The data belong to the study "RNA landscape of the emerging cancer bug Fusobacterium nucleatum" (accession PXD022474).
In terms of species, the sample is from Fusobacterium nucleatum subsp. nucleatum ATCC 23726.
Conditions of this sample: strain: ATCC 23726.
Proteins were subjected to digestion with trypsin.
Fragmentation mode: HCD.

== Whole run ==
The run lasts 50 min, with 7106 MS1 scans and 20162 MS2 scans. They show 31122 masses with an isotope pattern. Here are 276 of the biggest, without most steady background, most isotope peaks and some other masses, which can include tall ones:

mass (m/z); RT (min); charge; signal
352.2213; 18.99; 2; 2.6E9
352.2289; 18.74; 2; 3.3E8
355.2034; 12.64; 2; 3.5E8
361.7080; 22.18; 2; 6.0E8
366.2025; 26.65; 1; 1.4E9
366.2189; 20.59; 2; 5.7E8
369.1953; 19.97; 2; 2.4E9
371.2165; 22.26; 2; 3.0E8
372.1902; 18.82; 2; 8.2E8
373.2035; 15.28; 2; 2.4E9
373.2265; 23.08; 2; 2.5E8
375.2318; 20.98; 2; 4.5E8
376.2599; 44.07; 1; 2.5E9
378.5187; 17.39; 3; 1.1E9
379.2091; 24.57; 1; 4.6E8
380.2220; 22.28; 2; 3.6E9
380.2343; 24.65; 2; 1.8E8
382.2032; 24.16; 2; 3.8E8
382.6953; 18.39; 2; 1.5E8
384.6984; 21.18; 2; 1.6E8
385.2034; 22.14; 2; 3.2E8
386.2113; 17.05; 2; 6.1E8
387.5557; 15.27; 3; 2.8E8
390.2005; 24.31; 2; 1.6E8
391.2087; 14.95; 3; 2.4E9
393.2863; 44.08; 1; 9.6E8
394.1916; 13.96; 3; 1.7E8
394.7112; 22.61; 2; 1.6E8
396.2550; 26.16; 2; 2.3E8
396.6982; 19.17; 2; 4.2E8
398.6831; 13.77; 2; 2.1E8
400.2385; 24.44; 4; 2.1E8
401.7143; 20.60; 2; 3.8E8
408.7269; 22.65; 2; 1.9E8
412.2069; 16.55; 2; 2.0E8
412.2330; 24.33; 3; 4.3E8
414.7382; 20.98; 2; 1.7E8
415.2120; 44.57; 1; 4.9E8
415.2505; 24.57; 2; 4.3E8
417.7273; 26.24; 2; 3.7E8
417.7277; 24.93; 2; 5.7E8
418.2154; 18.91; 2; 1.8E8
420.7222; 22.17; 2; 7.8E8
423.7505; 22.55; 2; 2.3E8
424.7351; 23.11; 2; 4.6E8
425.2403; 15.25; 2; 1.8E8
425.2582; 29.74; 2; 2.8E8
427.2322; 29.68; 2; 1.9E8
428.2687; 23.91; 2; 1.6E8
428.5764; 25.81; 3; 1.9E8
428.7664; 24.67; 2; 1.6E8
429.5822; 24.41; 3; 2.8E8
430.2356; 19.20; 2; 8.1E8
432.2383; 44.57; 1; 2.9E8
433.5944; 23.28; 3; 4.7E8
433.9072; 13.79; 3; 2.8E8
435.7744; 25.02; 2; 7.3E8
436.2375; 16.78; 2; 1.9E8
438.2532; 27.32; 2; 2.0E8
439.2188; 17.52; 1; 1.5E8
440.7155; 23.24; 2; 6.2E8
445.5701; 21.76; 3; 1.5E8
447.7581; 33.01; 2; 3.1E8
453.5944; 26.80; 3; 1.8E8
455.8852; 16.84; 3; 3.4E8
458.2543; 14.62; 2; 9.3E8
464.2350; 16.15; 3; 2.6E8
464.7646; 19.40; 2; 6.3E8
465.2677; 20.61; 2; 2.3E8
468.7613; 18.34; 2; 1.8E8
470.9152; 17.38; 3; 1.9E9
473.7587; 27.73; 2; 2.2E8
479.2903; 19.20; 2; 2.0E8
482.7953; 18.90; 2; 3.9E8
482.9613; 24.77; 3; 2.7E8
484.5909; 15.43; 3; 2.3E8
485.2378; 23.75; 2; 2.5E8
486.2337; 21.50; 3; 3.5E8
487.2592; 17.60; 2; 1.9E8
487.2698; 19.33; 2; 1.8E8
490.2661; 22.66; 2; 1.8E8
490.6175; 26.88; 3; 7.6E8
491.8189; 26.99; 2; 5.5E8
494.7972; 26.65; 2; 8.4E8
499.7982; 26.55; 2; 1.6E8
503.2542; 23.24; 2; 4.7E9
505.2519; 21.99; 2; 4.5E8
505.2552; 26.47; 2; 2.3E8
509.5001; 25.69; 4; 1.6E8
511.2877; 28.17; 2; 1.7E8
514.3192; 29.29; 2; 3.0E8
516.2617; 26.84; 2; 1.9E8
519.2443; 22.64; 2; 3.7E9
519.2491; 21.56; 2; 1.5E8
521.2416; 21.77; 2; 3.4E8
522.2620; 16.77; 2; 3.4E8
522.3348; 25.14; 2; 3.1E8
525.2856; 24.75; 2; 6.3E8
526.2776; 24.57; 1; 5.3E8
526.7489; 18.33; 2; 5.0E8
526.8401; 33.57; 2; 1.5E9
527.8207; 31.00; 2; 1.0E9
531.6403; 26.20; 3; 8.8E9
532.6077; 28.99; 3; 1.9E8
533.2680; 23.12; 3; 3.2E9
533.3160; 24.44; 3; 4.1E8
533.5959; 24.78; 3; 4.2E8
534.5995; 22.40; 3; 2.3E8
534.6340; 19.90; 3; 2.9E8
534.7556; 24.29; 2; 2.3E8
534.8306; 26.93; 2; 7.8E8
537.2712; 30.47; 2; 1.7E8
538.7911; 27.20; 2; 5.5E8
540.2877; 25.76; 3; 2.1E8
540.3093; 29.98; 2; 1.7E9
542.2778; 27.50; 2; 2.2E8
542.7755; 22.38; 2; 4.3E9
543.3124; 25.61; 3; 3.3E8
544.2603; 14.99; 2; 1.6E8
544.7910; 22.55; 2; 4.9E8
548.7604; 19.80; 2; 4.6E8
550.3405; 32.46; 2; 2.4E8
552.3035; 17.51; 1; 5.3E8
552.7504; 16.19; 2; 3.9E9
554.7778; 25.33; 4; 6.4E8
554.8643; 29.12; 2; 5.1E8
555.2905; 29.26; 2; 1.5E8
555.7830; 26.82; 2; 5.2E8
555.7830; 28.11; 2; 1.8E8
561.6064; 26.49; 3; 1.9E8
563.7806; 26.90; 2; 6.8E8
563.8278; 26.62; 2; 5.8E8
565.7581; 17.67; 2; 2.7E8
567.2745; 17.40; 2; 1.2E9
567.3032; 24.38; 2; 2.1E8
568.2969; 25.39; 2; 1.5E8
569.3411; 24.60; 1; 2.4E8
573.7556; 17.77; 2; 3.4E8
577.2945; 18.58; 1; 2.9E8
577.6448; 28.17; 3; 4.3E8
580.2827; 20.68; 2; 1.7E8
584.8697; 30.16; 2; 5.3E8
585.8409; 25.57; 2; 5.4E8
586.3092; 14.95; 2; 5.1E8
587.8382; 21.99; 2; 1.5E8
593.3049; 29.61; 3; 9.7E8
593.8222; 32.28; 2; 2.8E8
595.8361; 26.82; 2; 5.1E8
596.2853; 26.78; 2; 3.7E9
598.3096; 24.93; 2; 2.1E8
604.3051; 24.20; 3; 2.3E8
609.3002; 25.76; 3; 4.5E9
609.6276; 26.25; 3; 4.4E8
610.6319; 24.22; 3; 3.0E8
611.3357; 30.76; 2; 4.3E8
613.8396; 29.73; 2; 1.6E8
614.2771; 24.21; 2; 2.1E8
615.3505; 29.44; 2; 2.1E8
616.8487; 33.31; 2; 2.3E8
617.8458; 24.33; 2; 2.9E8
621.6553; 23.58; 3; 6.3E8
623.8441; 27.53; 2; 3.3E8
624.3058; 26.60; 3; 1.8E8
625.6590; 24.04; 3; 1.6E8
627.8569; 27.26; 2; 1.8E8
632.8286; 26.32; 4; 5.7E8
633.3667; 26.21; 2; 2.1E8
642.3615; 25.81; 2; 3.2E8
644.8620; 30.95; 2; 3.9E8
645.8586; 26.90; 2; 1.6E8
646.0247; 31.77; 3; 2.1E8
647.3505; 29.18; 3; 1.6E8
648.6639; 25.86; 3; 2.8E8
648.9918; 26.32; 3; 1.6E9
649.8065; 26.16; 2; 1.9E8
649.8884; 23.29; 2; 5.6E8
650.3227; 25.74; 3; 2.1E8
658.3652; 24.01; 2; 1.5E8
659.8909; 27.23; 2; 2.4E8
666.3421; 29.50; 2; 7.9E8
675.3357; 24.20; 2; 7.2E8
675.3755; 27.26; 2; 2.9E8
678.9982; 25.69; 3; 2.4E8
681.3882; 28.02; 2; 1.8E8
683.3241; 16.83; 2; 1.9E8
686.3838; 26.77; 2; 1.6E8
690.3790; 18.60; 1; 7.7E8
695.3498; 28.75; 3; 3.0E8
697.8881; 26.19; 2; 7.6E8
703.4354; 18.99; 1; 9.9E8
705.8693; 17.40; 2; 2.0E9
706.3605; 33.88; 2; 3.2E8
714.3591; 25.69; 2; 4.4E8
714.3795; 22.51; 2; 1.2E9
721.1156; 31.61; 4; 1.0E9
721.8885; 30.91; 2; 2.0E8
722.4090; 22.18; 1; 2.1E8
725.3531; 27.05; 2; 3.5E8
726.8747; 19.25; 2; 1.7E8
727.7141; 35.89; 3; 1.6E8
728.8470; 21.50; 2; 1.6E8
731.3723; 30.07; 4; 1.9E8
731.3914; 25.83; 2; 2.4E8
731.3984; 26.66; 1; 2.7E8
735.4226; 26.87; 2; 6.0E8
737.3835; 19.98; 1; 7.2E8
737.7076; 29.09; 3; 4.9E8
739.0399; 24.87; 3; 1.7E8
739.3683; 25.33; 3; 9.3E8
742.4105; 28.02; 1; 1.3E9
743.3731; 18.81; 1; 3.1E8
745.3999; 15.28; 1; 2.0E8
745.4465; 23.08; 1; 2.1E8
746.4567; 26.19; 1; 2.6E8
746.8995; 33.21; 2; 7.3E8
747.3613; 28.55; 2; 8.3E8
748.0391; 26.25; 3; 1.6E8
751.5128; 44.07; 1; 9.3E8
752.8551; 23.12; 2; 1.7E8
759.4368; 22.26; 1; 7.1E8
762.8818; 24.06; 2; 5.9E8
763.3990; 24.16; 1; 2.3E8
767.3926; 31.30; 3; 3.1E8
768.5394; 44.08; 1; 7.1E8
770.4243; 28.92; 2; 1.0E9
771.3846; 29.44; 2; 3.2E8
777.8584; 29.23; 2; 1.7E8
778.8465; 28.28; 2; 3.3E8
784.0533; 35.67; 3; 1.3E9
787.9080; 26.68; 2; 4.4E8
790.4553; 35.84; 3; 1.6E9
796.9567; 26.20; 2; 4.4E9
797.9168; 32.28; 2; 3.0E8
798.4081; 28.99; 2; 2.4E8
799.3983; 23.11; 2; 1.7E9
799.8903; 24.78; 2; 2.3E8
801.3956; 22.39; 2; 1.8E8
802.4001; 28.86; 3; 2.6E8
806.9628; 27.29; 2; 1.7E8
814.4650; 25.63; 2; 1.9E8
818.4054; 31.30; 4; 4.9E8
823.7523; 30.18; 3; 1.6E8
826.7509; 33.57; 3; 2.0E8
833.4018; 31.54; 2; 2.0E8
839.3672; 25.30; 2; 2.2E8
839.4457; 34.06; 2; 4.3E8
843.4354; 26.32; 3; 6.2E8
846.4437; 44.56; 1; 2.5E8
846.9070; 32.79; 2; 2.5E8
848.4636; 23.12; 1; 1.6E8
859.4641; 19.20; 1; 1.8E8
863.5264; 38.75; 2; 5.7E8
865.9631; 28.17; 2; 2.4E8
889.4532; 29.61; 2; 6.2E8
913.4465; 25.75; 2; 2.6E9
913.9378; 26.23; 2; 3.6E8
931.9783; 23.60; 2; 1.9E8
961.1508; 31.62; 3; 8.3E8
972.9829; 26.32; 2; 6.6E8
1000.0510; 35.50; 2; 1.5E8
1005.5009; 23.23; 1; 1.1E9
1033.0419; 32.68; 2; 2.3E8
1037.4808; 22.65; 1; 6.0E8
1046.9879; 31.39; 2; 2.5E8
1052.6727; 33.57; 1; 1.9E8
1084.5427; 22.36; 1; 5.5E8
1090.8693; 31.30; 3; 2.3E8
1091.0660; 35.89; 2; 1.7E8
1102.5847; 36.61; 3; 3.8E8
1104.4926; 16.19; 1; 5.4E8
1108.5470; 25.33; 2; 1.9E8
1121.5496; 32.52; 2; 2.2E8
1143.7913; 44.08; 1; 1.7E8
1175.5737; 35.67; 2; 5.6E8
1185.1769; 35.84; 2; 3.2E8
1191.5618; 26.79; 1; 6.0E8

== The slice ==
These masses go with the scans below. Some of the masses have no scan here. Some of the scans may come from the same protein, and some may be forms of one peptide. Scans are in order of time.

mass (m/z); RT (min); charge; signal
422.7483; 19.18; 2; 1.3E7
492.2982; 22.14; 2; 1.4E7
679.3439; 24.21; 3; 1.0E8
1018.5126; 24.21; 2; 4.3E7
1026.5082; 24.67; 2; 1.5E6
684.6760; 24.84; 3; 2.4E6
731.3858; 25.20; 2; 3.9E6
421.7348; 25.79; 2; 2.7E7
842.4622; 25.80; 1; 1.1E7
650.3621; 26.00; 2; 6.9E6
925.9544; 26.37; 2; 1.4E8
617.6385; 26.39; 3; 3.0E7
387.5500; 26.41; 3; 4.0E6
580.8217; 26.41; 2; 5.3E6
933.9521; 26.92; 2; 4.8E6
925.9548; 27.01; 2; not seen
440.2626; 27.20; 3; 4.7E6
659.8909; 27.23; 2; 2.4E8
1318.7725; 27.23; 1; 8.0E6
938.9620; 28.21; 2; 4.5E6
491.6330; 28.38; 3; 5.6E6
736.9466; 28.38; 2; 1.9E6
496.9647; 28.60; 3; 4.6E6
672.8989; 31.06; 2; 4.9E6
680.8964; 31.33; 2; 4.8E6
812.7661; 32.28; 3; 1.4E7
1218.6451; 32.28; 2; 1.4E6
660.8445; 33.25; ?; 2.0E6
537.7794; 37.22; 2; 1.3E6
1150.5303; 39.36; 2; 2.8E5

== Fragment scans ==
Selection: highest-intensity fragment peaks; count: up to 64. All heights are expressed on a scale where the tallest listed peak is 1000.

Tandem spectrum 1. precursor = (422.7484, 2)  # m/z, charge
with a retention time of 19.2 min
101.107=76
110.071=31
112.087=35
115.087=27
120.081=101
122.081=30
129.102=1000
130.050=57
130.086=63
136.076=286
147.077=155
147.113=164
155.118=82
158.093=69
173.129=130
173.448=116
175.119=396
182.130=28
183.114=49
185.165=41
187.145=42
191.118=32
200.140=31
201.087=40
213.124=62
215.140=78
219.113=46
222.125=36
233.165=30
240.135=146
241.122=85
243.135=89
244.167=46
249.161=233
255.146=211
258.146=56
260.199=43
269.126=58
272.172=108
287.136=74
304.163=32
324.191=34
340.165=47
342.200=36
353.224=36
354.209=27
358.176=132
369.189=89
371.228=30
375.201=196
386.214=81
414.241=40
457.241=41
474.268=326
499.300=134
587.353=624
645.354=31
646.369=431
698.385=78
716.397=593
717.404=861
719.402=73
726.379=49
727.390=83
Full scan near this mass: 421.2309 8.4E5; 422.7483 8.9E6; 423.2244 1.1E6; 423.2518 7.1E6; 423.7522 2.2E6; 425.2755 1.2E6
Annotation: y1 175.119 | y2 304.163 | y3 375.201 | y4 474.268 | y5 587.353 | y6 716.397 | b2 258.146 | b3 371.228 | y1-NH3 158.093 | y2-NH3 287.136 | y3-NH3 358.176 | y4-NH3 457.241 | y6-H2O 698.385 | b2-H2O 240.135 | b2-NH3 241.122 | b3-H2O 353.224 | a1 101.107 | precursor-NH3 2+ 414.241 | immonium R-NH3 112.087
First choice: KEIVAER (high)

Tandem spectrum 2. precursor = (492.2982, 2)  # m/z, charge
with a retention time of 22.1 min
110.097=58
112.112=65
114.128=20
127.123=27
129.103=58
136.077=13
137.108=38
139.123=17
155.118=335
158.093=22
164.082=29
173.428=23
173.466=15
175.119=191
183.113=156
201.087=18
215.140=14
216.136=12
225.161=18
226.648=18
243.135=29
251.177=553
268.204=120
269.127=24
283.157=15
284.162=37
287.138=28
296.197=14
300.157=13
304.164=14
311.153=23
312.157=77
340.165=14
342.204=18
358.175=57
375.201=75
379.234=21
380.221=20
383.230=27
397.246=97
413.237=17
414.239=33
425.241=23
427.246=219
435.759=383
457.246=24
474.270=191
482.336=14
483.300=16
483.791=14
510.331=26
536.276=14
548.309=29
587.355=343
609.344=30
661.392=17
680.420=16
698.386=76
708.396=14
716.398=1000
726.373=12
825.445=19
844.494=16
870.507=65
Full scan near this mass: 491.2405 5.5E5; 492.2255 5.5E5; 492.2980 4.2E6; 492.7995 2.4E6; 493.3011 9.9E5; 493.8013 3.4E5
Relative to scan 1, this peptide measures about 139.10 Da heavier. The peaks in common include that scan's y1, y2, y3, y4, y5 and y6. Shifted by that mass: scan 1's b2 to 397.246 (b3 here), b3 to 510.331 (b4 here).
Annotation: y1 175.119 | y2 304.164 | y3 375.201 | y4 474.270 | y5 587.355 | y6 716.398 | y7 844.494 | b2 268.204 | b3 397.246 | b4 510.331 | y1-NH3 158.093 | y2-NH3 287.138 | y3-NH3 358.175 | y4-NH3 457.246 | y6-H2O 698.386 | y7-NH3 2+ 414.239 | b2-NH3 251.177 | b3-H2O 379.234 | b3-NH3 380.221 | b5-H2O 2+ 296.197 | a1 112.112 | a4 482.336 | precursor-H2O 2+ 483.300 | precursor-NH3 2+ 483.791 | internal AE 201.087 | internal EI-CO 215.140 | internal EI 243.135 | internal VAE 300.157 | internal EIV 342.204
First choice: [+26.0157]-IKEIVAER (medium)

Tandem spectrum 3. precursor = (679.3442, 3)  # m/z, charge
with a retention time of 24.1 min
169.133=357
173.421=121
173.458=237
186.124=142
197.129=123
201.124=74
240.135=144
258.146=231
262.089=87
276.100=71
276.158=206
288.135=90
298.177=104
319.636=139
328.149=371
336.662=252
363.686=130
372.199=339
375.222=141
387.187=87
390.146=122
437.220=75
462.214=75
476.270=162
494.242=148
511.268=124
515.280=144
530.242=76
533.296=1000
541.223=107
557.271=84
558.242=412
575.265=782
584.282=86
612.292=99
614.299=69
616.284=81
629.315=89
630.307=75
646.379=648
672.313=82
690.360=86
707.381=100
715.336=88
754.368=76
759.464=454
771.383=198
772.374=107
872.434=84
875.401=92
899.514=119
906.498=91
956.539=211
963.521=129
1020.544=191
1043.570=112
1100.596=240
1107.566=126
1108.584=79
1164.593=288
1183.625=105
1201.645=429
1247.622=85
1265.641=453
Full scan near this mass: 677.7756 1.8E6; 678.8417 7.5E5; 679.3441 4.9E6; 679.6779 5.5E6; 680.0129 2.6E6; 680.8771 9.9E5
Annotation: y2 276.158 | y3 375.222 | y4 476.270 | y5 533.296 | y6 646.379 | y7 759.464 | y8 906.498 | y9 963.521 | y10 1020.544 | y11 1107.566 | y12 1164.593 | y13 1265.641 | b2 186.124 | b5 575.265 | b5 2+ 288.135 | b6 672.313 | b6 2+ 336.662 | b7 771.383 | b8 872.434 | y2-H2O 258.146 | y5-H2O 515.280 | y10-CH4SO 956.539 | y11-CH4SO 1043.570 | y12-CH4SO 1100.596 | y13-CH4SO 1201.645 | y13-H2O 1247.622 | b5-NH3 558.242 | b6-NH3 2+ 328.149 | b7-CH4SO 707.381 | b7-NH3 754.368 | b16-NH3 2+ 772.374 | internal PV-CO 169.133 | internal PV 197.129 | internal VT 201.124 | internal M[+15.9949]Q 276.100 | internal PVT 298.177 | internal GTVE 387.187 | internal M[+15.9949]QN 390.146
First choice: GKM[+15.9949]QNPVTGSGGM[+15.9949]LIGTVEK (high)

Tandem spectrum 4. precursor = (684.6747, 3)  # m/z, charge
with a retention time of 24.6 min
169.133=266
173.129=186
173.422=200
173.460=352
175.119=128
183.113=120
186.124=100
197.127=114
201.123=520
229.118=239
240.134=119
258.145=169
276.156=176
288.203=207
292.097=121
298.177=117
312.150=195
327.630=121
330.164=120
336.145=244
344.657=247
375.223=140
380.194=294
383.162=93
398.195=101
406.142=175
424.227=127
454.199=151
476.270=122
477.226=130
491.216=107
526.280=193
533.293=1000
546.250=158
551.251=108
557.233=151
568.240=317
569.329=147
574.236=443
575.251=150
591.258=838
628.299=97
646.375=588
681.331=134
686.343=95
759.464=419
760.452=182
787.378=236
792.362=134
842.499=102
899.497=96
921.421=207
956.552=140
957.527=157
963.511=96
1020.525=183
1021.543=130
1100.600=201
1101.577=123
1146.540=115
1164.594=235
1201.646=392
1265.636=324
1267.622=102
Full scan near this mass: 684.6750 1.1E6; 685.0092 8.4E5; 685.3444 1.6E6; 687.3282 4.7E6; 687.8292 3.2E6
Against scan 3, the neutral mass is about 15.99 Da heavier. The peaks in common include scan 3's y4, y5, y6, y7, y9, y10, y12 and y13. Shifted by that mass, divided by the ion's charge: that scan's b5 to 591.258, b6 2+ to 344.657, b7 to 787.378.
Annotation: y2 276.156 | y3 375.223 | y4 476.270 | y5 533.293 | y6 646.375 | y7 759.464 | y9 963.511 | y10 1020.525 | y12 1164.594 | y13 1265.636 | b2 186.124 | b5 591.258 | b6 2+ 344.657 | b7 787.378 | b12 1146.540 | y2-H2O 258.145 | y8-CH4SO 842.499 | y12-CH4SO 1100.600 | y13-CH4SO 1201.646 | b5-NH3 574.236 | b6-NH3 2+ 336.145 | internal PV-CO 169.133 | internal VT-CO 173.129 | internal VT-H2O 183.113 | internal PV 197.127 | internal VT 201.123 | internal VE 229.118 | internal M[+31.9898]Q 292.097 | internal PVT 298.177 | internal TVE 330.164 | internal M[+31.9898]QN 406.142
First choice: GKM[+31.9898]QNPVTGSGGM[+15.9949]LIGTVEK (fairly high)

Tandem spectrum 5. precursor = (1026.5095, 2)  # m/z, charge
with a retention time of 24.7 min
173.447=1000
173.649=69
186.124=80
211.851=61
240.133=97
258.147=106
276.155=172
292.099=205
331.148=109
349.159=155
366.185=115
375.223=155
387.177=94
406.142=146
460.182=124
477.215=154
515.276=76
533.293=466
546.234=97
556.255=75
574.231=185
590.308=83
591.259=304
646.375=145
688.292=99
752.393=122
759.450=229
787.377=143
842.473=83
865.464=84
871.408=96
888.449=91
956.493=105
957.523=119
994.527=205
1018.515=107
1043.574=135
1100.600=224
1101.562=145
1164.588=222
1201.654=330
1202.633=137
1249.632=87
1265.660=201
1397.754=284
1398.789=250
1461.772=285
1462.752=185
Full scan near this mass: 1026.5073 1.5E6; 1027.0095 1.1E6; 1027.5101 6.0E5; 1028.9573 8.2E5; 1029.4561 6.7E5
Same neutral mass as scan 4, at another charge and at about the same time. Recurring here: that scan's b7, y2, y3, y5, y6, y7, y12 and y13.
Annotation: y2 276.155 | y3 375.223 | y5 533.293 | y6 646.375 | y7 759.450 | y12 1164.588 | y13 1265.660 | y15 1461.772 | b2 186.124 | b3 349.159 | b4 477.215 | b5 591.259 | b7 787.377 | y2-H2O 258.147 | y5-H2O 515.276 | y11-CH4SO 1043.574 | y12-CH4SO 1100.600 | b3-H2O 331.148 | b4-NH3 460.182 | b5-NH3 574.231 | b8-NH3 871.408 | internal M[+31.9898]Q 292.099 | internal M[+31.9898]QN 406.142
First choice: GKM[+31.9898]QNPVTGSGGM[+15.9949]LIGTVEK (fairly high)

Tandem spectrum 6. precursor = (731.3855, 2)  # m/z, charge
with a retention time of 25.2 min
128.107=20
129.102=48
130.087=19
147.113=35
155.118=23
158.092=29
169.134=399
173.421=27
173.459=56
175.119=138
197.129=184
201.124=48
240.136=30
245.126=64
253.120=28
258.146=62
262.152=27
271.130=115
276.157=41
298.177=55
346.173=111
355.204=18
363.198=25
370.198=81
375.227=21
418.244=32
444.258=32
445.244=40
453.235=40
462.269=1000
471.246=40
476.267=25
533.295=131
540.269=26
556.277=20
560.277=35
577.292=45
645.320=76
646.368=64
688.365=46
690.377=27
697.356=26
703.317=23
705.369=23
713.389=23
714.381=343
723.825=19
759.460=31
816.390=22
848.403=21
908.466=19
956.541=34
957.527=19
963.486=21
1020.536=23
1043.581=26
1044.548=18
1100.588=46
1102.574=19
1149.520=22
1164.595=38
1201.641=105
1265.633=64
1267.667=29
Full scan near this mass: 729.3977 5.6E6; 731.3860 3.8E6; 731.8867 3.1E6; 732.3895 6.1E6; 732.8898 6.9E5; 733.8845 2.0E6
Relative to scan 3, the neutral mass is about 574.25 Da lighter. Shared peaks include scan 3's y3, y4, y5, y6, y7, y10, y12 and y13. Shifted by that mass: scan 3's b7 to 197.129 (b2 here), b8 to 298.177 (b3 here).
Annotation: y1 147.113 | y2 276.157 | y3 375.227 | y4 476.267 | y5 533.295 | y6 646.368 | y7 759.460 | y10 1020.536 | y12 1164.595 | y13 1265.633 | b2 197.129 | b3 298.177 | b4 355.204 | b7 556.277 | b8 703.317 | b9 816.390 | y1-H2O 129.102 | y1-NH3 130.087 | y2-H2O 258.146 | y8-NH3 2+ 445.244 | y10-CH4SO 956.541 | y11-CH4SO 1043.581 | y13-CH4SO 1201.641 | a2 169.134
First choice: PVTGSGGM[+15.9949]LIGTVEK (high)

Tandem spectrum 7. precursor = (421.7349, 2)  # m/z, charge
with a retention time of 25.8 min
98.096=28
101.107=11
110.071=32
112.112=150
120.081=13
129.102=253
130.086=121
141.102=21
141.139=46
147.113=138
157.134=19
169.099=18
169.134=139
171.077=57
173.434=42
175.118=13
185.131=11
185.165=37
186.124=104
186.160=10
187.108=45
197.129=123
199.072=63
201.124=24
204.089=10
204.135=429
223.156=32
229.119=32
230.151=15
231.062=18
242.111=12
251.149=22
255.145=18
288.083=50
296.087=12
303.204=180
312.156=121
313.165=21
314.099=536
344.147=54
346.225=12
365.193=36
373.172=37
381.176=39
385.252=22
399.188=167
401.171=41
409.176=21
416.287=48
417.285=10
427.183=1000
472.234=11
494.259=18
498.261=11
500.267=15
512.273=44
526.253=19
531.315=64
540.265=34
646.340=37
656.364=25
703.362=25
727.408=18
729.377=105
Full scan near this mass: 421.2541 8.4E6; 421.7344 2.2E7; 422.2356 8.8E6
Annotation: y1 147.113 | y2 204.135 | y3 303.204 | y4 416.287 | y5 531.315 | y6 646.340 | y7 703.362 | b2 197.129 | b3 312.156 | b4 427.183 | b5 540.265 | y1-H2O 129.102 | y1-NH3 130.086 | y2-H2O 186.124 | y2-NH3 187.108 | b4-H2O 409.176 | a1 112.112 | a2 169.134 | a4 399.188 | a5 512.273 | internal DL-CO 201.124 | internal DL 229.119 | internal DD 231.062 | internal GDD 288.083 | internal DDL 344.147 | immonium K 101.107
First choice: [+26.0157]-IGDDLVGK (fairly high)

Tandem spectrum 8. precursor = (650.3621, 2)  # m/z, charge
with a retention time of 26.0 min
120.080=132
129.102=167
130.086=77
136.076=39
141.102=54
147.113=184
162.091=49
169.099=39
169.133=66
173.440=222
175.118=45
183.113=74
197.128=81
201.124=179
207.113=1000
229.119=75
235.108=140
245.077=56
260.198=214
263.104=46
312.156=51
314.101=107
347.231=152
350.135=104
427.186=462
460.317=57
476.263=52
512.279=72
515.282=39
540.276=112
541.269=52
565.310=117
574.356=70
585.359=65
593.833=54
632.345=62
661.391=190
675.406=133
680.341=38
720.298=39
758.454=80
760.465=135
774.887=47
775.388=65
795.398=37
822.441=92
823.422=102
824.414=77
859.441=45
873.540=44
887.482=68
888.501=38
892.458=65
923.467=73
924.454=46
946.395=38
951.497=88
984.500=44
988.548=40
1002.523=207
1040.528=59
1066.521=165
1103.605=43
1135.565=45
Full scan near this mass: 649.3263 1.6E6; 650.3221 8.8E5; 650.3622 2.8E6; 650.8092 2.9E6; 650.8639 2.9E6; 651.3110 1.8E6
Relative to scan 7, this peptide measures about 457.25 Da heavier. The peaks in common include scan 7's b2, b3, b4, b5 and y1. Moved by the same mass: that scan's y2 to 661.391 (y6 here), y3 to 760.465 (y7 here), y4 to 873.540 (y8 here), y5 to 988.548 (y9 here), y6 to 1103.605 (y10 here).
Annotation: y1 147.113 | y2 260.198 | y4 476.263 | y6 661.391 | y7 760.465 | y8 873.540 | y9 988.548 | y10 1103.605 | b2 197.128 | b3 312.156 | b4 427.186 | b5 540.276 | b10 1040.528 | y1-H2O 129.102 | y1-NH3 130.086 | a2 169.133
First choice: [+26.0157]-IGDDLVGKTDLK (fairly high)

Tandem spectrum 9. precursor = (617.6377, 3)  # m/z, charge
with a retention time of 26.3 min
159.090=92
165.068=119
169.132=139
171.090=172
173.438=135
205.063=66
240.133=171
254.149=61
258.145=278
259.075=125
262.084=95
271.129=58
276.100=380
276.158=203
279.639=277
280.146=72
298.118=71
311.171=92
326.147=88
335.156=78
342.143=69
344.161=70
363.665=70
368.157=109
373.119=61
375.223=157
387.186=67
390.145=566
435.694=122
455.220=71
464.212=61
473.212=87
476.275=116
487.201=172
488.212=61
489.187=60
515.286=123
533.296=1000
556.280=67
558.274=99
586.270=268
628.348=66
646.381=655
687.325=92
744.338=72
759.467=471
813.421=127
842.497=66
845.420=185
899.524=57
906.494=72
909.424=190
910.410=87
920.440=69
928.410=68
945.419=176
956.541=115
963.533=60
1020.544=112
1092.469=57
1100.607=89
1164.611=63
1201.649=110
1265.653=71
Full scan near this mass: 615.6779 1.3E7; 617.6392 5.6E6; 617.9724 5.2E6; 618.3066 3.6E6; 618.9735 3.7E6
Compared with scan 3, the neutral mass is about 185.12 Da lighter. Shared peaks include that scan's y5, y6, y7, y8, y9, y10, y12 and y13. Shifted by that mass: scan 3's b5 to 390.145 (b3 here), b6 to 487.201 (b4 here), b7 to 586.270 (b5 here), b8 to 687.325 (b6 here).
Annotation: y2 276.158 | y3 375.223 | y4 476.275 | y5 533.296 | y6 646.381 | y7 759.467 | y8 906.494 | y9 963.533 | y10 1020.544 | y12 1164.611 | y13 1265.653 | b2 276.100 | b3 390.145 | b4 487.201 | b5 586.270 | b6 687.325 | b7 744.338 | b10 945.419 | b11 1092.469 | y2-H2O 258.145 | y5-H2O 515.286 | y9-CH4SO 899.524 | y12-CH4SO 1100.607 | y13-CH4SO 1201.649 | b2-NH3 259.075 | b3-CH4SO 326.147 | b3-NH3 373.119 | a5 558.274
First choice: M[+15.9949]QNPVTGSGGM[+15.9949]LIGTVEK (high)

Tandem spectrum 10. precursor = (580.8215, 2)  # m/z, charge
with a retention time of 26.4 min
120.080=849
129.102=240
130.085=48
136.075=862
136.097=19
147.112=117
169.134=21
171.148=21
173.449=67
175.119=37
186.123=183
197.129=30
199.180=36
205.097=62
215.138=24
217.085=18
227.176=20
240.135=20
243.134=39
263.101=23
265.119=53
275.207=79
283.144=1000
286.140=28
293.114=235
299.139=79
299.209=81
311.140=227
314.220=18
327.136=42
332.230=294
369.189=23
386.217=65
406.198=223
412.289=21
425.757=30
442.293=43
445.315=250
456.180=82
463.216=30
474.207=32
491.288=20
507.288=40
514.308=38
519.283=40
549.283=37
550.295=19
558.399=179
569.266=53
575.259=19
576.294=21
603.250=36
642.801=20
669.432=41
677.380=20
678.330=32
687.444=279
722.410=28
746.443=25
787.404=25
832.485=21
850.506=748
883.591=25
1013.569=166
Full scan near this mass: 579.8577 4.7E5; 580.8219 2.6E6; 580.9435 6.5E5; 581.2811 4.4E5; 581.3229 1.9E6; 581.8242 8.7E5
Annotation: y1 147.112 | y2 275.207 | y3 332.230 | y4 445.315 | y5 558.399 | y6 687.444 | y7 850.506 | y7 2+ 425.757 | y8 1013.569 | y8 2+ 507.288 | b2 311.140 | b3 474.207 | b4 603.250 | y1-H2O 129.102 | y1-NH3 130.085 | y3-H2O 314.220 | y6-H2O 669.432 | a2 283.144 | internal GK 186.123 | internal II-CO 199.180 | internal EI-CO 215.138 | internal II 227.176 | internal EI 243.134 | internal YE-CO 265.119 | internal YE 293.114 | internal YY-CO 299.139 | internal IGK 299.209 | internal YY 327.136 | internal YEI 406.198 | internal YYE 456.180 | internal YEII 519.283 | internal YYEI 569.266 | immonium F 120.080 | immonium Y 136.075
First choice: FYYEIIGKK (high)

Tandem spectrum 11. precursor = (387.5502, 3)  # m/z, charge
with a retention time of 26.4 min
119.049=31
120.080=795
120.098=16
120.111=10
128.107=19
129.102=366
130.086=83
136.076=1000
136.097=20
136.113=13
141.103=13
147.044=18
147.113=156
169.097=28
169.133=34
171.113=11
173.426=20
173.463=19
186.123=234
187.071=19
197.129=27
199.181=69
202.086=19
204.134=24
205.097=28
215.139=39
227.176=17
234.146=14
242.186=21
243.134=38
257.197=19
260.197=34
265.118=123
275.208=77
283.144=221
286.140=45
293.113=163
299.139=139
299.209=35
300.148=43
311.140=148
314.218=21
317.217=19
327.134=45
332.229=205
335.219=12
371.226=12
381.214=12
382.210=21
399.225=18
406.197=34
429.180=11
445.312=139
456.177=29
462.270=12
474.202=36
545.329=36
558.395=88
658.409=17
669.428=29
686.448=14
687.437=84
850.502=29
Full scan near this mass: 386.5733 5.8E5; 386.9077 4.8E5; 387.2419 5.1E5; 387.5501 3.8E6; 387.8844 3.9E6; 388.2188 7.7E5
The same neutral mass as scan 10, at another charge and at about the same time. Shared peaks include scan 10's b3, y1, y2, y3, y4, y5, y6 and y7.
Annotation: y1 147.113 | y2 275.208 | y3 332.229 | y4 445.312 | y5 558.395 | y6 687.437 | y7 850.502 | b2 311.140 | b3 474.202 | y1-H2O 129.102 | y1-NH3 130.086 | y2-H2O 257.197 | y3-H2O 314.218 | y6-H2O 669.428 | y6-H2O 2+ 335.219 | a2 283.144 | internal IG 171.113 | internal GK 186.123 | internal II-CO 199.181 | internal EI-CO 215.139 | internal II 227.176 | internal EI 243.134 | internal YE-CO 265.118 | internal YE 293.113 | internal YY-CO 299.139 | internal IGK 299.209 | internal YY 327.134 | internal YEI 406.197 | internal YYE 456.177 | immonium F 120.080 | immonium Y 136.076
First choice: FYYEIIGKK (high)

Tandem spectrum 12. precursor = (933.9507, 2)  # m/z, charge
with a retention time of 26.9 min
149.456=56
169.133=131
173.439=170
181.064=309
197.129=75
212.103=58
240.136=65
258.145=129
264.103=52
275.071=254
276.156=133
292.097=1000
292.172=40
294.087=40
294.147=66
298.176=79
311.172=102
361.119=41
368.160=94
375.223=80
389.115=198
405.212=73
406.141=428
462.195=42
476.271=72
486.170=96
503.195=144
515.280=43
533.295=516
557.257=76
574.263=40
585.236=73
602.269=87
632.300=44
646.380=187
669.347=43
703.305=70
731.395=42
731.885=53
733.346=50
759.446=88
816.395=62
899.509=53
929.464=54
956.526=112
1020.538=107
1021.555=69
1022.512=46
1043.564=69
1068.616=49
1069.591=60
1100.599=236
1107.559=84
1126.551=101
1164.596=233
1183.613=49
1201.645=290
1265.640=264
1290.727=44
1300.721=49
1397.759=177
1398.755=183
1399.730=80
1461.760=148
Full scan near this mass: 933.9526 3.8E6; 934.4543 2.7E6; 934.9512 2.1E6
Compared with scan 9, this peptide measures about 16.00 Da heavier. The peaks in common include that scan's y2, y3, y4, y5, y6, y10, y12 and y13. Moved by the same mass: scan 9's b2 to 292.097, b3 to 406.141, b4 to 503.195, b5 to 602.269, b6 to 703.305.
Annotation: y2 276.156 | y3 375.223 | y4 476.271 | y5 533.295 | y6 646.380 | y10 1020.538 | y11 1107.559 | y12 1164.596 | y13 1265.640 | y15 1461.760 | y15 2+ 731.395 | b2 292.097 | b3 406.141 | b4 503.195 | b5 602.269 | b6 703.305 | y2-H2O 258.145 | y5-H2O 515.280 | y12-CH4SO 1100.599 | y13-CH4SO 1201.645 | y14-CH4SO 1300.721 | y15-CH4SO 1397.759 | b2-NH3 275.071 | b3-NH3 389.115 | b4-NH3 486.170 | b5-NH3 585.236 | a2 264.103 | a5 574.263 | internal PV-CO 169.133 | internal PV 197.129 | internal NP 212.103 | internal PVT 298.176 | internal NPV 311.172 | y15-CH4SO isotope 1398.755
First choice: M[+31.9898]QNPVTGSGGM[+15.9949]LIGTVEK (fairly high)

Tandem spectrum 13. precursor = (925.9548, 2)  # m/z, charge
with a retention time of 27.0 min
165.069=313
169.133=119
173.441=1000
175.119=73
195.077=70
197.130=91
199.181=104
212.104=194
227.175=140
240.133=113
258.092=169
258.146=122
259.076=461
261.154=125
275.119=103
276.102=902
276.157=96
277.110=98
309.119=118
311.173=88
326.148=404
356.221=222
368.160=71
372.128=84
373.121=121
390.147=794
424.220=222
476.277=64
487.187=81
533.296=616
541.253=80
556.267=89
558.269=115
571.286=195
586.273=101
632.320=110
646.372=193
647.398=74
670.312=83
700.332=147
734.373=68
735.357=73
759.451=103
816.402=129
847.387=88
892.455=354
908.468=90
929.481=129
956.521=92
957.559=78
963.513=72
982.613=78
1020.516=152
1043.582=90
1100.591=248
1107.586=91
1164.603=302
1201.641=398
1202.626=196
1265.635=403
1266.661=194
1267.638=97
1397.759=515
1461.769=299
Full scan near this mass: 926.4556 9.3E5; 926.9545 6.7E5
Same neutral mass as scan 9, at another charge. The peaks in common include that scan's y2, y4, y5, y6, y7, y9, y12 and y13.
Annotation: y2 276.157 | y4 476.277 | y5 533.296 | y6 646.372 | y7 759.451 | y9 963.513 | y11 1107.586 | y12 1164.603 | y13 1265.635 | y15 1461.769 | b2 276.102 | b3 390.147 | b4 487.187 | b5 586.273 | y2-H2O 258.146 | y11-CH4SO 1043.582 | y13-CH4SO 1201.641 | b2-CH4SO 212.104 | b2-H2O 258.092 | b2-NH3 259.076 | b3-CH4SO 326.148 | b3-H2O 372.128 | b3-NH3 373.121 | internal NPV 311.173
First choice: M[+15.9949]QNPVTGSGGM[+15.9949]LIGTVEK (high)

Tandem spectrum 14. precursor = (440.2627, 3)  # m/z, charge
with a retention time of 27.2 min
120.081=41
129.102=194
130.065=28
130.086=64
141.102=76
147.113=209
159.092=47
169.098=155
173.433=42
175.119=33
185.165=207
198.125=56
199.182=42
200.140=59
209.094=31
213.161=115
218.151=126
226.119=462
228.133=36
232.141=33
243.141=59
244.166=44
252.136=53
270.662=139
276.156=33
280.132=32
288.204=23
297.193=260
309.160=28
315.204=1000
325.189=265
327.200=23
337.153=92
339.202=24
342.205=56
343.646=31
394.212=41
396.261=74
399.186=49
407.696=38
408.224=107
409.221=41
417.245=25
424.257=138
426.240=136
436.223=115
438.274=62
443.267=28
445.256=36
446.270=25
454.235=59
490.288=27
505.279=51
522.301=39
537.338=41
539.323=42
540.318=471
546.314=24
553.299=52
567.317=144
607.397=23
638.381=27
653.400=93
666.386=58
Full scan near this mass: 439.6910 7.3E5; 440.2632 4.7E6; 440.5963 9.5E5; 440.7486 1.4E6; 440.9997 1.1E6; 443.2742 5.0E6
Annotation: y1 147.113 | y2 218.151 | y3 315.204 | y4 443.267 | y5 540.318 | y5 2+ 270.662 | y6 653.400 | y6 2+ 327.200 | b2 213.161 | b3 342.205 | b6 567.317 | b7 666.386 | y1-H2O 129.102 | y1-NH3 130.086 | y2-H2O 200.140 | y3-H2O 297.193 | y4-NH3 426.240 | a2 185.165 | a6 539.323 | internal PA-CO 141.102 | internal PA 169.098 | internal PQ-CO 198.125 | internal PQ 226.119 | internal AGV 228.133 | internal PAGV 325.189 | internal LPQ 339.202 | internal PQPA 394.212 | internal VLPQ 438.274
First choice: VIEPAGVLPQPAK (high)

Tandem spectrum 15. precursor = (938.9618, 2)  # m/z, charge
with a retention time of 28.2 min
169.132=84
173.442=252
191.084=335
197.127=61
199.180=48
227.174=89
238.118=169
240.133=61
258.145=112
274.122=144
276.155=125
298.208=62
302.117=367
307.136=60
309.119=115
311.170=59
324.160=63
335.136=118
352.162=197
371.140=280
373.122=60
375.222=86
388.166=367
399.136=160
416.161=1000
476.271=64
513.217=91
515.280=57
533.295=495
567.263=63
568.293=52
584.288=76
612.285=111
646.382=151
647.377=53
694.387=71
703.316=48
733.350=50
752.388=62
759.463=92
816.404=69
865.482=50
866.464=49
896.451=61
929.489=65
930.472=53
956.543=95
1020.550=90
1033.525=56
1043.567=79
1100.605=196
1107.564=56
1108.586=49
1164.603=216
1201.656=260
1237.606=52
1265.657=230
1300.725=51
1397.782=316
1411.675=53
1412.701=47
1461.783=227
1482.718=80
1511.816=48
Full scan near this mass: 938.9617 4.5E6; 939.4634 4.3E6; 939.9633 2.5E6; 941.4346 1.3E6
Against scan 13, this peptide measures about 26.01 Da heavier. The peaks in common include that scan's y4, y5, y6, y7, y11, y12, y13 and y15. Shifted by that mass: that scan's b2 to 302.117, b3 to 416.161, b5 to 612.285.
Annotation: y2 276.155 | y3 375.222 | y4 476.271 | y5 533.295 | y6 646.382 | y7 759.463 | y10 1020.550 | y11 1107.564 | y12 1164.603 | y13 1265.657 | y15 1461.783 | b2 302.117 | b3 416.161 | b4 513.217 | b5 612.285 | y2-H2O 258.145 | y5-H2O 515.280 | y10-CH4SO 956.543 | y12-CH4SO 1100.605 | y16-CH4SO 1511.816 | b3-NH3 399.136 | a2 274.122 | a3 388.166 | a5 584.288 | internal PV 197.127
First choice: [+42.0106]-MQNPVTGSGGM[+15.9949]LIGTVEK (fairly high)

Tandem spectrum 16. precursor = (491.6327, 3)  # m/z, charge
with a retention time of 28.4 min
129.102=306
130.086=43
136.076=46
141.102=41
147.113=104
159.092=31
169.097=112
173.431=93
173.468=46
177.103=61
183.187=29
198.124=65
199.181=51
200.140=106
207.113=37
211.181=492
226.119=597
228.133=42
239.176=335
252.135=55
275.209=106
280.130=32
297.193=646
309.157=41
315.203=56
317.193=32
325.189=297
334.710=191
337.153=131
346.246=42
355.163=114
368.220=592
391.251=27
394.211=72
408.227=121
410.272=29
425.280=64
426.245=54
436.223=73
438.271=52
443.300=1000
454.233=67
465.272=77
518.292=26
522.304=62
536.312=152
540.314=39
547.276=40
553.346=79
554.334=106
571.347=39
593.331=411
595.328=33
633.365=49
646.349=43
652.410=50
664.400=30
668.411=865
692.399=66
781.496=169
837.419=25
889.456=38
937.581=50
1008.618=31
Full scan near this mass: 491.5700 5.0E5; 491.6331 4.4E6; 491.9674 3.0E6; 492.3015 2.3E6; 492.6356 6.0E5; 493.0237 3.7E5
Annotation: y1 147.113 | y2 275.209 | y3 346.246 | y4 443.300 | y6 668.411 | y6 2+ 334.710 | y7 781.496 | y7 2+ 391.251 | y9 937.581 | y10 1008.618 | y11 2+ 553.346 | b2 239.176 | b3 368.220 | b4 465.272 | b5 536.312 | b6 593.331 | b7 692.399 | y1-H2O 129.102 | y1-NH3 130.086 | y5-NH3 554.334 | a2 211.181 | internal PA-CO 141.102 | internal PA 169.097 | internal PQ-CO 198.124 | internal AK 200.140 | internal PQ 226.119 | internal AGV 228.133 | internal PAK 297.193 | internal PAGV 325.189 | internal EPAG 355.163 | internal PQPA 394.211 | internal VLPQ 438.271 | internal PQPAK 522.304
First choice: [+26.0157]-VIEPAGVLPQPAKK (fairly high)

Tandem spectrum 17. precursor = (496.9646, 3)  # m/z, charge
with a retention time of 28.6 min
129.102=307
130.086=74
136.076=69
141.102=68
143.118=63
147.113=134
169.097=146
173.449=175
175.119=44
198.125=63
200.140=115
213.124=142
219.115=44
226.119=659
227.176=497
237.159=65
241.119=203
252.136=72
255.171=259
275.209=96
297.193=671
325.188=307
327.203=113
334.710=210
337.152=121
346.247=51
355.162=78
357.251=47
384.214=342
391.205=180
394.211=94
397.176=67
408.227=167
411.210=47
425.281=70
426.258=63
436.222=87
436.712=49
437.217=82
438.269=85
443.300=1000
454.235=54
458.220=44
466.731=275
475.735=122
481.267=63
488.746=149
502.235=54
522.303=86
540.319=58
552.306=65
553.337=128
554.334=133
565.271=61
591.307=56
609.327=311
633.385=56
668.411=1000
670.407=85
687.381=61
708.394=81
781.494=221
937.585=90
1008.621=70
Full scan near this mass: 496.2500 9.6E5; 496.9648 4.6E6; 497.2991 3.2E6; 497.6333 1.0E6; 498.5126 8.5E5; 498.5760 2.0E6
Relative to scan 16, this peptide measures about 16.00 Da heavier. Shared peaks include that scan's y3, y4, y6, y6 2+, y7, y9, y10 and y11 2+. Moved by the same mass: that scan's b2 to 255.171, b3 to 384.214, b4 to 481.267, b5 to 552.306, b6 to 609.327.
Annotation: y1 147.113 | y2 275.209 | y3 346.247 | y4 443.300 | y6 668.411 | y6 2+ 334.710 | y7 781.494 | y9 937.585 | y10 1008.621 | y11 2+ 553.337 | b2 255.171 | b3 384.214 | b4 481.267 | b5 552.306 | b6 609.327 | b7 708.394 | y1-H2O 129.102 | y1-NH3 130.086 | y5-NH3 554.334 | b2-H2O 237.159 | a2 227.176 | internal PA-CO 141.102 | internal PA 169.097 | internal PQ-CO 198.125 | internal AK 200.140 | internal PQ 226.119 | internal PAK 297.193 | internal PAGV 325.188 | internal EPAG 355.162 | internal PQPA 394.211 | internal PQPAK 522.303
First choice: [+42.0106]-VIEPAGVLPQPAKK (fairly high)

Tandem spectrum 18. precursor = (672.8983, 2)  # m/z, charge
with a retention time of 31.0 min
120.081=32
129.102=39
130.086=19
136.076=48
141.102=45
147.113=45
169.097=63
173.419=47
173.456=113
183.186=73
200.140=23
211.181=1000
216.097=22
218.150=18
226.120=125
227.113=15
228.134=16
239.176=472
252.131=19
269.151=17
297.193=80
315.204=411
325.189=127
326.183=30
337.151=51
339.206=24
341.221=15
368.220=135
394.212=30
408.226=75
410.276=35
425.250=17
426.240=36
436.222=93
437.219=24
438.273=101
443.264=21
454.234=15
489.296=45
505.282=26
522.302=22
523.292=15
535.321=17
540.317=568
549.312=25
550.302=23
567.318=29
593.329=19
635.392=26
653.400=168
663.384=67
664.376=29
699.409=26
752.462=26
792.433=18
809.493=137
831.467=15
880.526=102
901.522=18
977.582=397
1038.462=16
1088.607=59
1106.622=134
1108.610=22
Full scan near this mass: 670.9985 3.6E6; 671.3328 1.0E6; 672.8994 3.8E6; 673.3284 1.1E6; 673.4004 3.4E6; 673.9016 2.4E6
Compared with scan 14, this peptide measures about 26.02 Da heavier. Shared peaks include scan 14's y1, y2, y3, y4, y5 and y6. Shifted by that mass: that scan's b2 to 239.176, b3 to 368.220, b6 to 593.329.
Annotation: y1 147.113 | y2 218.150 | y3 315.204 | y4 443.264 | y5 540.317 | y6 653.400 | y7 752.462 | y8 809.493 | y9 880.526 | y10 977.582 | y10 2+ 489.296 | y11 1106.622 | b2 239.176 | b3 368.220 | b6 593.329 | y1-H2O 129.102 | y1-NH3 130.086 | y2-H2O 200.140 | y3-H2O 297.193 | y4-H2O 425.250 | y4-NH3 426.240 | y5-NH3 523.292 | y11-H2O 1088.607 | a2 211.181 | precursor-NH3 2+ 664.376 | internal PA-CO 141.102 | internal PA 169.097 | internal PQ 226.120 | internal AGV 228.134 | internal PAGV 325.189 | internal LPQ 339.206 | internal AGVL 341.221 | internal PQPA 394.212 | internal VLPQ 438.273
First choice: [+26.0157]-VIEPAGVLPQPAK (fairly high)

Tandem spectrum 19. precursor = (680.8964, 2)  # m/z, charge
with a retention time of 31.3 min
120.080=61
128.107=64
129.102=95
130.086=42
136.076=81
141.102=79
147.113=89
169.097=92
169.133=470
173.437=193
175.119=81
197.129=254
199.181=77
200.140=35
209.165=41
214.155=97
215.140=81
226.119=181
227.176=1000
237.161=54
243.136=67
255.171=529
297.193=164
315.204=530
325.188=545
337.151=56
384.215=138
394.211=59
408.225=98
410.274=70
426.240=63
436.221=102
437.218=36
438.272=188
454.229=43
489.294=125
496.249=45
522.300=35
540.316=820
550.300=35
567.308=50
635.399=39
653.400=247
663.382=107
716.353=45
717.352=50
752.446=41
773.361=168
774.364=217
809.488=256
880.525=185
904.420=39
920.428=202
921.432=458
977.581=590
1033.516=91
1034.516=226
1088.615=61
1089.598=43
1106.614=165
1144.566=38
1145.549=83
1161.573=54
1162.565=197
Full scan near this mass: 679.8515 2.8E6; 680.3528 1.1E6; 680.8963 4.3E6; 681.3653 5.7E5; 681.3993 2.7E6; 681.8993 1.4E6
Against scan 14, this peptide measures about 42.01 Da heavier. Recurring here: scan 14's y1, y3, y5 and y6. Shifted by that mass: that scan's b2 to 255.171, b3 to 384.215.
Annotation: y1 147.113 | y3 315.204 | y5 540.316 | y6 653.400 | y8 809.488 | y9 880.525 | y10 977.581 | y10 2+ 489.294 | y11 1106.614 | b2 255.171 | b3 384.215 | y1-H2O 129.102 | y1-NH3 130.086 | y2-H2O 200.140 | y3-H2O 297.193 | y4-NH3 426.240 | y11-H2O 1088.615 | y11-NH3 1089.598 | b2-H2O 237.161 | a2 227.176 | internal PA-CO 141.102 | internal PA 169.097 | internal IE-CO 215.140 | internal PQ 226.119 | internal IE 243.136 | internal PAGV 325.188 | internal PQPA 394.211 | internal VLPQ 438.272
First choice: [+42.0106]-VIEPAGVLPQPAK (medium)

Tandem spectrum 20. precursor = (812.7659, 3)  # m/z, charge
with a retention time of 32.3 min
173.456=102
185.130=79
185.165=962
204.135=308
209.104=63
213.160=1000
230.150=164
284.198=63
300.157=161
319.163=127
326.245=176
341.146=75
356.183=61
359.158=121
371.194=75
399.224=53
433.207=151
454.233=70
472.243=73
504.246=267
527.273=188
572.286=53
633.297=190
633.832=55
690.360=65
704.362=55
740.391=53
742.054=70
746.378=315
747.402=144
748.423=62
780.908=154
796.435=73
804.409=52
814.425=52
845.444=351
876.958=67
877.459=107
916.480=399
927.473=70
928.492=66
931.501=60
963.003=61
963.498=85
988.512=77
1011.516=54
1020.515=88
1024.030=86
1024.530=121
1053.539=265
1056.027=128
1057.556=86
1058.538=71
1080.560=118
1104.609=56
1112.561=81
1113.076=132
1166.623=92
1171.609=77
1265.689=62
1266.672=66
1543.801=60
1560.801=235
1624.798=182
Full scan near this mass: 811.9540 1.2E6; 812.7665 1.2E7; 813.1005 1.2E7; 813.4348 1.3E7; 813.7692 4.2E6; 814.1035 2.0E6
Annotation: y2 204.135 | y3 319.163 | y4 433.207 | y5 504.246 | y6 633.297 | y7 746.378 | y8 845.444 | y9 916.480 | y10 1053.539 | y10 2+ 527.273 | y11 1166.623 | y12 1265.689 | y15 1624.798 | y16 2+ 876.958 | y17 2+ 927.473 | y18 2+ 963.003 | y19 2+ 1020.515 | y20 2+ 1056.027 | y20 3+ 704.362 | y21 2+ 1112.561 | y21 3+ 742.054 | b2 213.160 | b3 326.245 | b11 1171.609 | b15 2+ 796.435 | y15-CH4SO 1560.801 | y15-NH3 2+ 804.409 | y19-CH4SO 2+ 988.512 | y19-H2O 2+ 1011.516 | y20-CH4SO 2+ 1024.030 | a2 185.165 | internal IA 185.130 | internal HA 209.104 | internal TK 230.150 | internal VIA 284.198 | internal IAD 300.157 | internal ADAT 359.158 | internal IADA 371.194 | internal VIAD 399.224 | y16 2+ isotope 877.459 | y18 2+ isotope 963.498 | y20-CH4SO 2+ isotope 1024.530
First choice: IVIADATKPM[+15.9949]DVLHAVLEANDGK (high)

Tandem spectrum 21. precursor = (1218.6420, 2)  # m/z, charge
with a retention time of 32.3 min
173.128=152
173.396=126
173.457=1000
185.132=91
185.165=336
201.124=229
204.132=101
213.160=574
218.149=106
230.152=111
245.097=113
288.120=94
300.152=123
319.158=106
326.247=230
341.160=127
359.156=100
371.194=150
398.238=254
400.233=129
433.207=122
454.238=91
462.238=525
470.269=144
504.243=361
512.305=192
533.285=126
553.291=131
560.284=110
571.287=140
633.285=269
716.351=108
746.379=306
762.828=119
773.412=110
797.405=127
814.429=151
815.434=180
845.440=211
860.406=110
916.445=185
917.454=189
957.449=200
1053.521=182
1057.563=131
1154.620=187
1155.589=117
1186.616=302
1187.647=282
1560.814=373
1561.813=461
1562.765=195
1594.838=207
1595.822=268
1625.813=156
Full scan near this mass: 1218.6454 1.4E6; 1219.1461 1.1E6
Same neutral mass as scan 20, in a different charge state and at about the same time. Recurring here: scan 20's y2, y3, y4, y5, y6, y7, y8 and y10.
Annotation: y2 204.132 | y3 319.158 | y4 433.207 | y5 504.243 | y6 633.285 | y7 746.379 | y8 845.440 | y10 1053.521 | b2 213.160 | b3 326.247 | b5 512.305 | a2 185.165 | internal DAT 288.120 | internal ADAT 359.156 | internal IADA 371.194 | internal ATKP 398.238
First choice: IVIADATKPM[+15.9949]DVLHAVLEANDGK (high)

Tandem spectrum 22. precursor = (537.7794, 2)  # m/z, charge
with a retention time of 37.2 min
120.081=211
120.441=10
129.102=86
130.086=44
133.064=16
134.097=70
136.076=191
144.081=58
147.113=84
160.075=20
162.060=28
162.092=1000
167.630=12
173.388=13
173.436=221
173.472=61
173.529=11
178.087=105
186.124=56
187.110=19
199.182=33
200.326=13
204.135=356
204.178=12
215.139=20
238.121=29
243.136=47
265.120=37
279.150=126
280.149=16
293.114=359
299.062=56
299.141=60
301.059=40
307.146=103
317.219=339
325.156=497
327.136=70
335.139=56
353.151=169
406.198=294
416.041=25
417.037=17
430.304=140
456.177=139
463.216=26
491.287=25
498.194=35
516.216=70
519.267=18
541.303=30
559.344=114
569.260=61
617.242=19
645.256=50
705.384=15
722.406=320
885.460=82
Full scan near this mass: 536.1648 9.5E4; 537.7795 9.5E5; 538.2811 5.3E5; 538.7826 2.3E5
Annotation: y1 147.113 | y2 204.135 | y3 317.219 | y4 430.304 | y5 559.344 | y6 722.406 | b2 353.151 | b3 516.216 | b4 645.256 | y1-H2O 129.102 | y1-NH3 130.086 | y2-H2O 186.124 | y2-NH3 187.110 | y6-NH3 705.384 | b2-H2O 335.139 | a1 162.092 | a2 325.156 | internal EI-CO 215.139 | internal EI 243.136 | internal YE-CO 265.120 | internal YE 293.114 | internal YY-CO 299.141 | internal YY 327.136 | internal YEI 406.198 | internal YYE 456.177 | internal YYEI 569.260 | immonium F 120.081 | immonium Y 136.076
First choice: [+42.0106]-FYYEIIGK (fairly high)

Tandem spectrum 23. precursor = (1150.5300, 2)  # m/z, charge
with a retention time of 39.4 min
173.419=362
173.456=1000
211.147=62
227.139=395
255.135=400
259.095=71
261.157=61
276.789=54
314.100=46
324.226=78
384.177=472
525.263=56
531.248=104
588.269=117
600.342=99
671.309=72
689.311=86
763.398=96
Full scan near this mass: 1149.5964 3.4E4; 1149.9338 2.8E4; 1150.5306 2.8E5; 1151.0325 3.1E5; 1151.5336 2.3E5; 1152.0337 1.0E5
Annotation: b2 255.135 | b3 384.177 | b4 531.248 | b5 588.269 | b6 689.311 | b6-H2O 671.309 | a2 227.139 | internal PL 211.147 | internal EE 259.095 | internal PLLFE 600.342
First choice: [+26.0157]-DLEFGTPLLFEYIEEESNE (low)

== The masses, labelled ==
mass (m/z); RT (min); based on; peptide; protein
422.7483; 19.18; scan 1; KEIVAER; kdd
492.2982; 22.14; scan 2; [+26.0157]-IKEIVAER (uncertain); kdd, if the peptide is right
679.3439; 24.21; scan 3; GKM[+15.9949]QNPVTGSGGM[+15.9949]LIGTVEK; kdd
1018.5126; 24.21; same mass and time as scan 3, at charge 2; GKM[+15.9949]QNPVTGSGGM[+15.9949]LIGTVEK; kdd
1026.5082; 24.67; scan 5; GKM[+31.9898]QNPVTGSGGM[+15.9949]LIGTVEK; kdd
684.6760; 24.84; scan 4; GKM[+31.9898]QNPVTGSGGM[+15.9949]LIGTVEK; kdd
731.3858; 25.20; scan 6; PVTGSGGM[+15.9949]LIGTVEK; kdd
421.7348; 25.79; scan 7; [+26.0157]-IGDDLVGK; kdd
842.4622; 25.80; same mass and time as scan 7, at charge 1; [+26.0157]-IGDDLVGK; kdd
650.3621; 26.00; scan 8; [+26.0157]-IGDDLVGKTDLK; kdd
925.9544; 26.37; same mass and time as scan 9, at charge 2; M[+15.9949]QNPVTGSGGM[+15.9949]LIGTVEK; kdd
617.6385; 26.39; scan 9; M[+15.9949]QNPVTGSGGM[+15.9949]LIGTVEK; kdd
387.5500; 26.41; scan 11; FYYEIIGKK; pseI
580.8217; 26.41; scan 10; FYYEIIGKK; pseI
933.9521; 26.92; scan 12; M[+31.9898]QNPVTGSGGM[+15.9949]LIGTVEK; kdd
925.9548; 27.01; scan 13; M[+15.9949]QNPVTGSGGM[+15.9949]LIGTVEK; kdd
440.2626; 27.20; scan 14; VIEPAGVLPQPAK; kdd
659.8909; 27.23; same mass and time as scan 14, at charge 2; VIEPAGVLPQPAK; kdd
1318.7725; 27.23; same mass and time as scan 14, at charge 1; VIEPAGVLPQPAK; kdd
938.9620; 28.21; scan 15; [+42.0106]-MQNPVTGSGGM[+15.9949]LIGTVEK; kdd
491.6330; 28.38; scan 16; [+26.0157]-VIEPAGVLPQPAKK; kdd
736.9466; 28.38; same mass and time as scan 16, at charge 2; [+26.0157]-VIEPAGVLPQPAKK; kdd
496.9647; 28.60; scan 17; [+42.0106]-VIEPAGVLPQPAKK; kdd
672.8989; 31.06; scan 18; [+26.0157]-VIEPAGVLPQPAK; kdd
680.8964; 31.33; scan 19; [+42.0106]-VIEPAGVLPQPAK (uncertain); kdd, if the peptide is right
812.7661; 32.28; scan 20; IVIADATKPM[+15.9949]DVLHAVLEANDGK; a variant or close relative of kdd
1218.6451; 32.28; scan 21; IVIADATKPM[+15.9949]DVLHAVLEANDGK; a variant or close relative of kdd
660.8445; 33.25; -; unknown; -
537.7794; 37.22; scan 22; [+42.0106]-FYYEIIGK; pseI
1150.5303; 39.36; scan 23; [+26.0157]-DLEFGTPLLFEYIEEESNE (only a guess); pseI, if the peptide is right

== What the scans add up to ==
- Scans 1, 3, 4, 5, 6, 7, 8, 9, 12, 13, 14, 15, 16, 17, 18, 20 and 21: 9 peptides of L-erythro-3,5-diaminohexanoate dehydrogenase (kdd, Q8RHX3) or of its close relatives. Scans 2 and 19 may belong here too.
- Scans 10, 11 and 22: 2 peptides of Pseudaminic acid synthase (pseI, D5RFF8). These scans cover residues 478-486 of its 508 residues. Scan 23 may belong here too.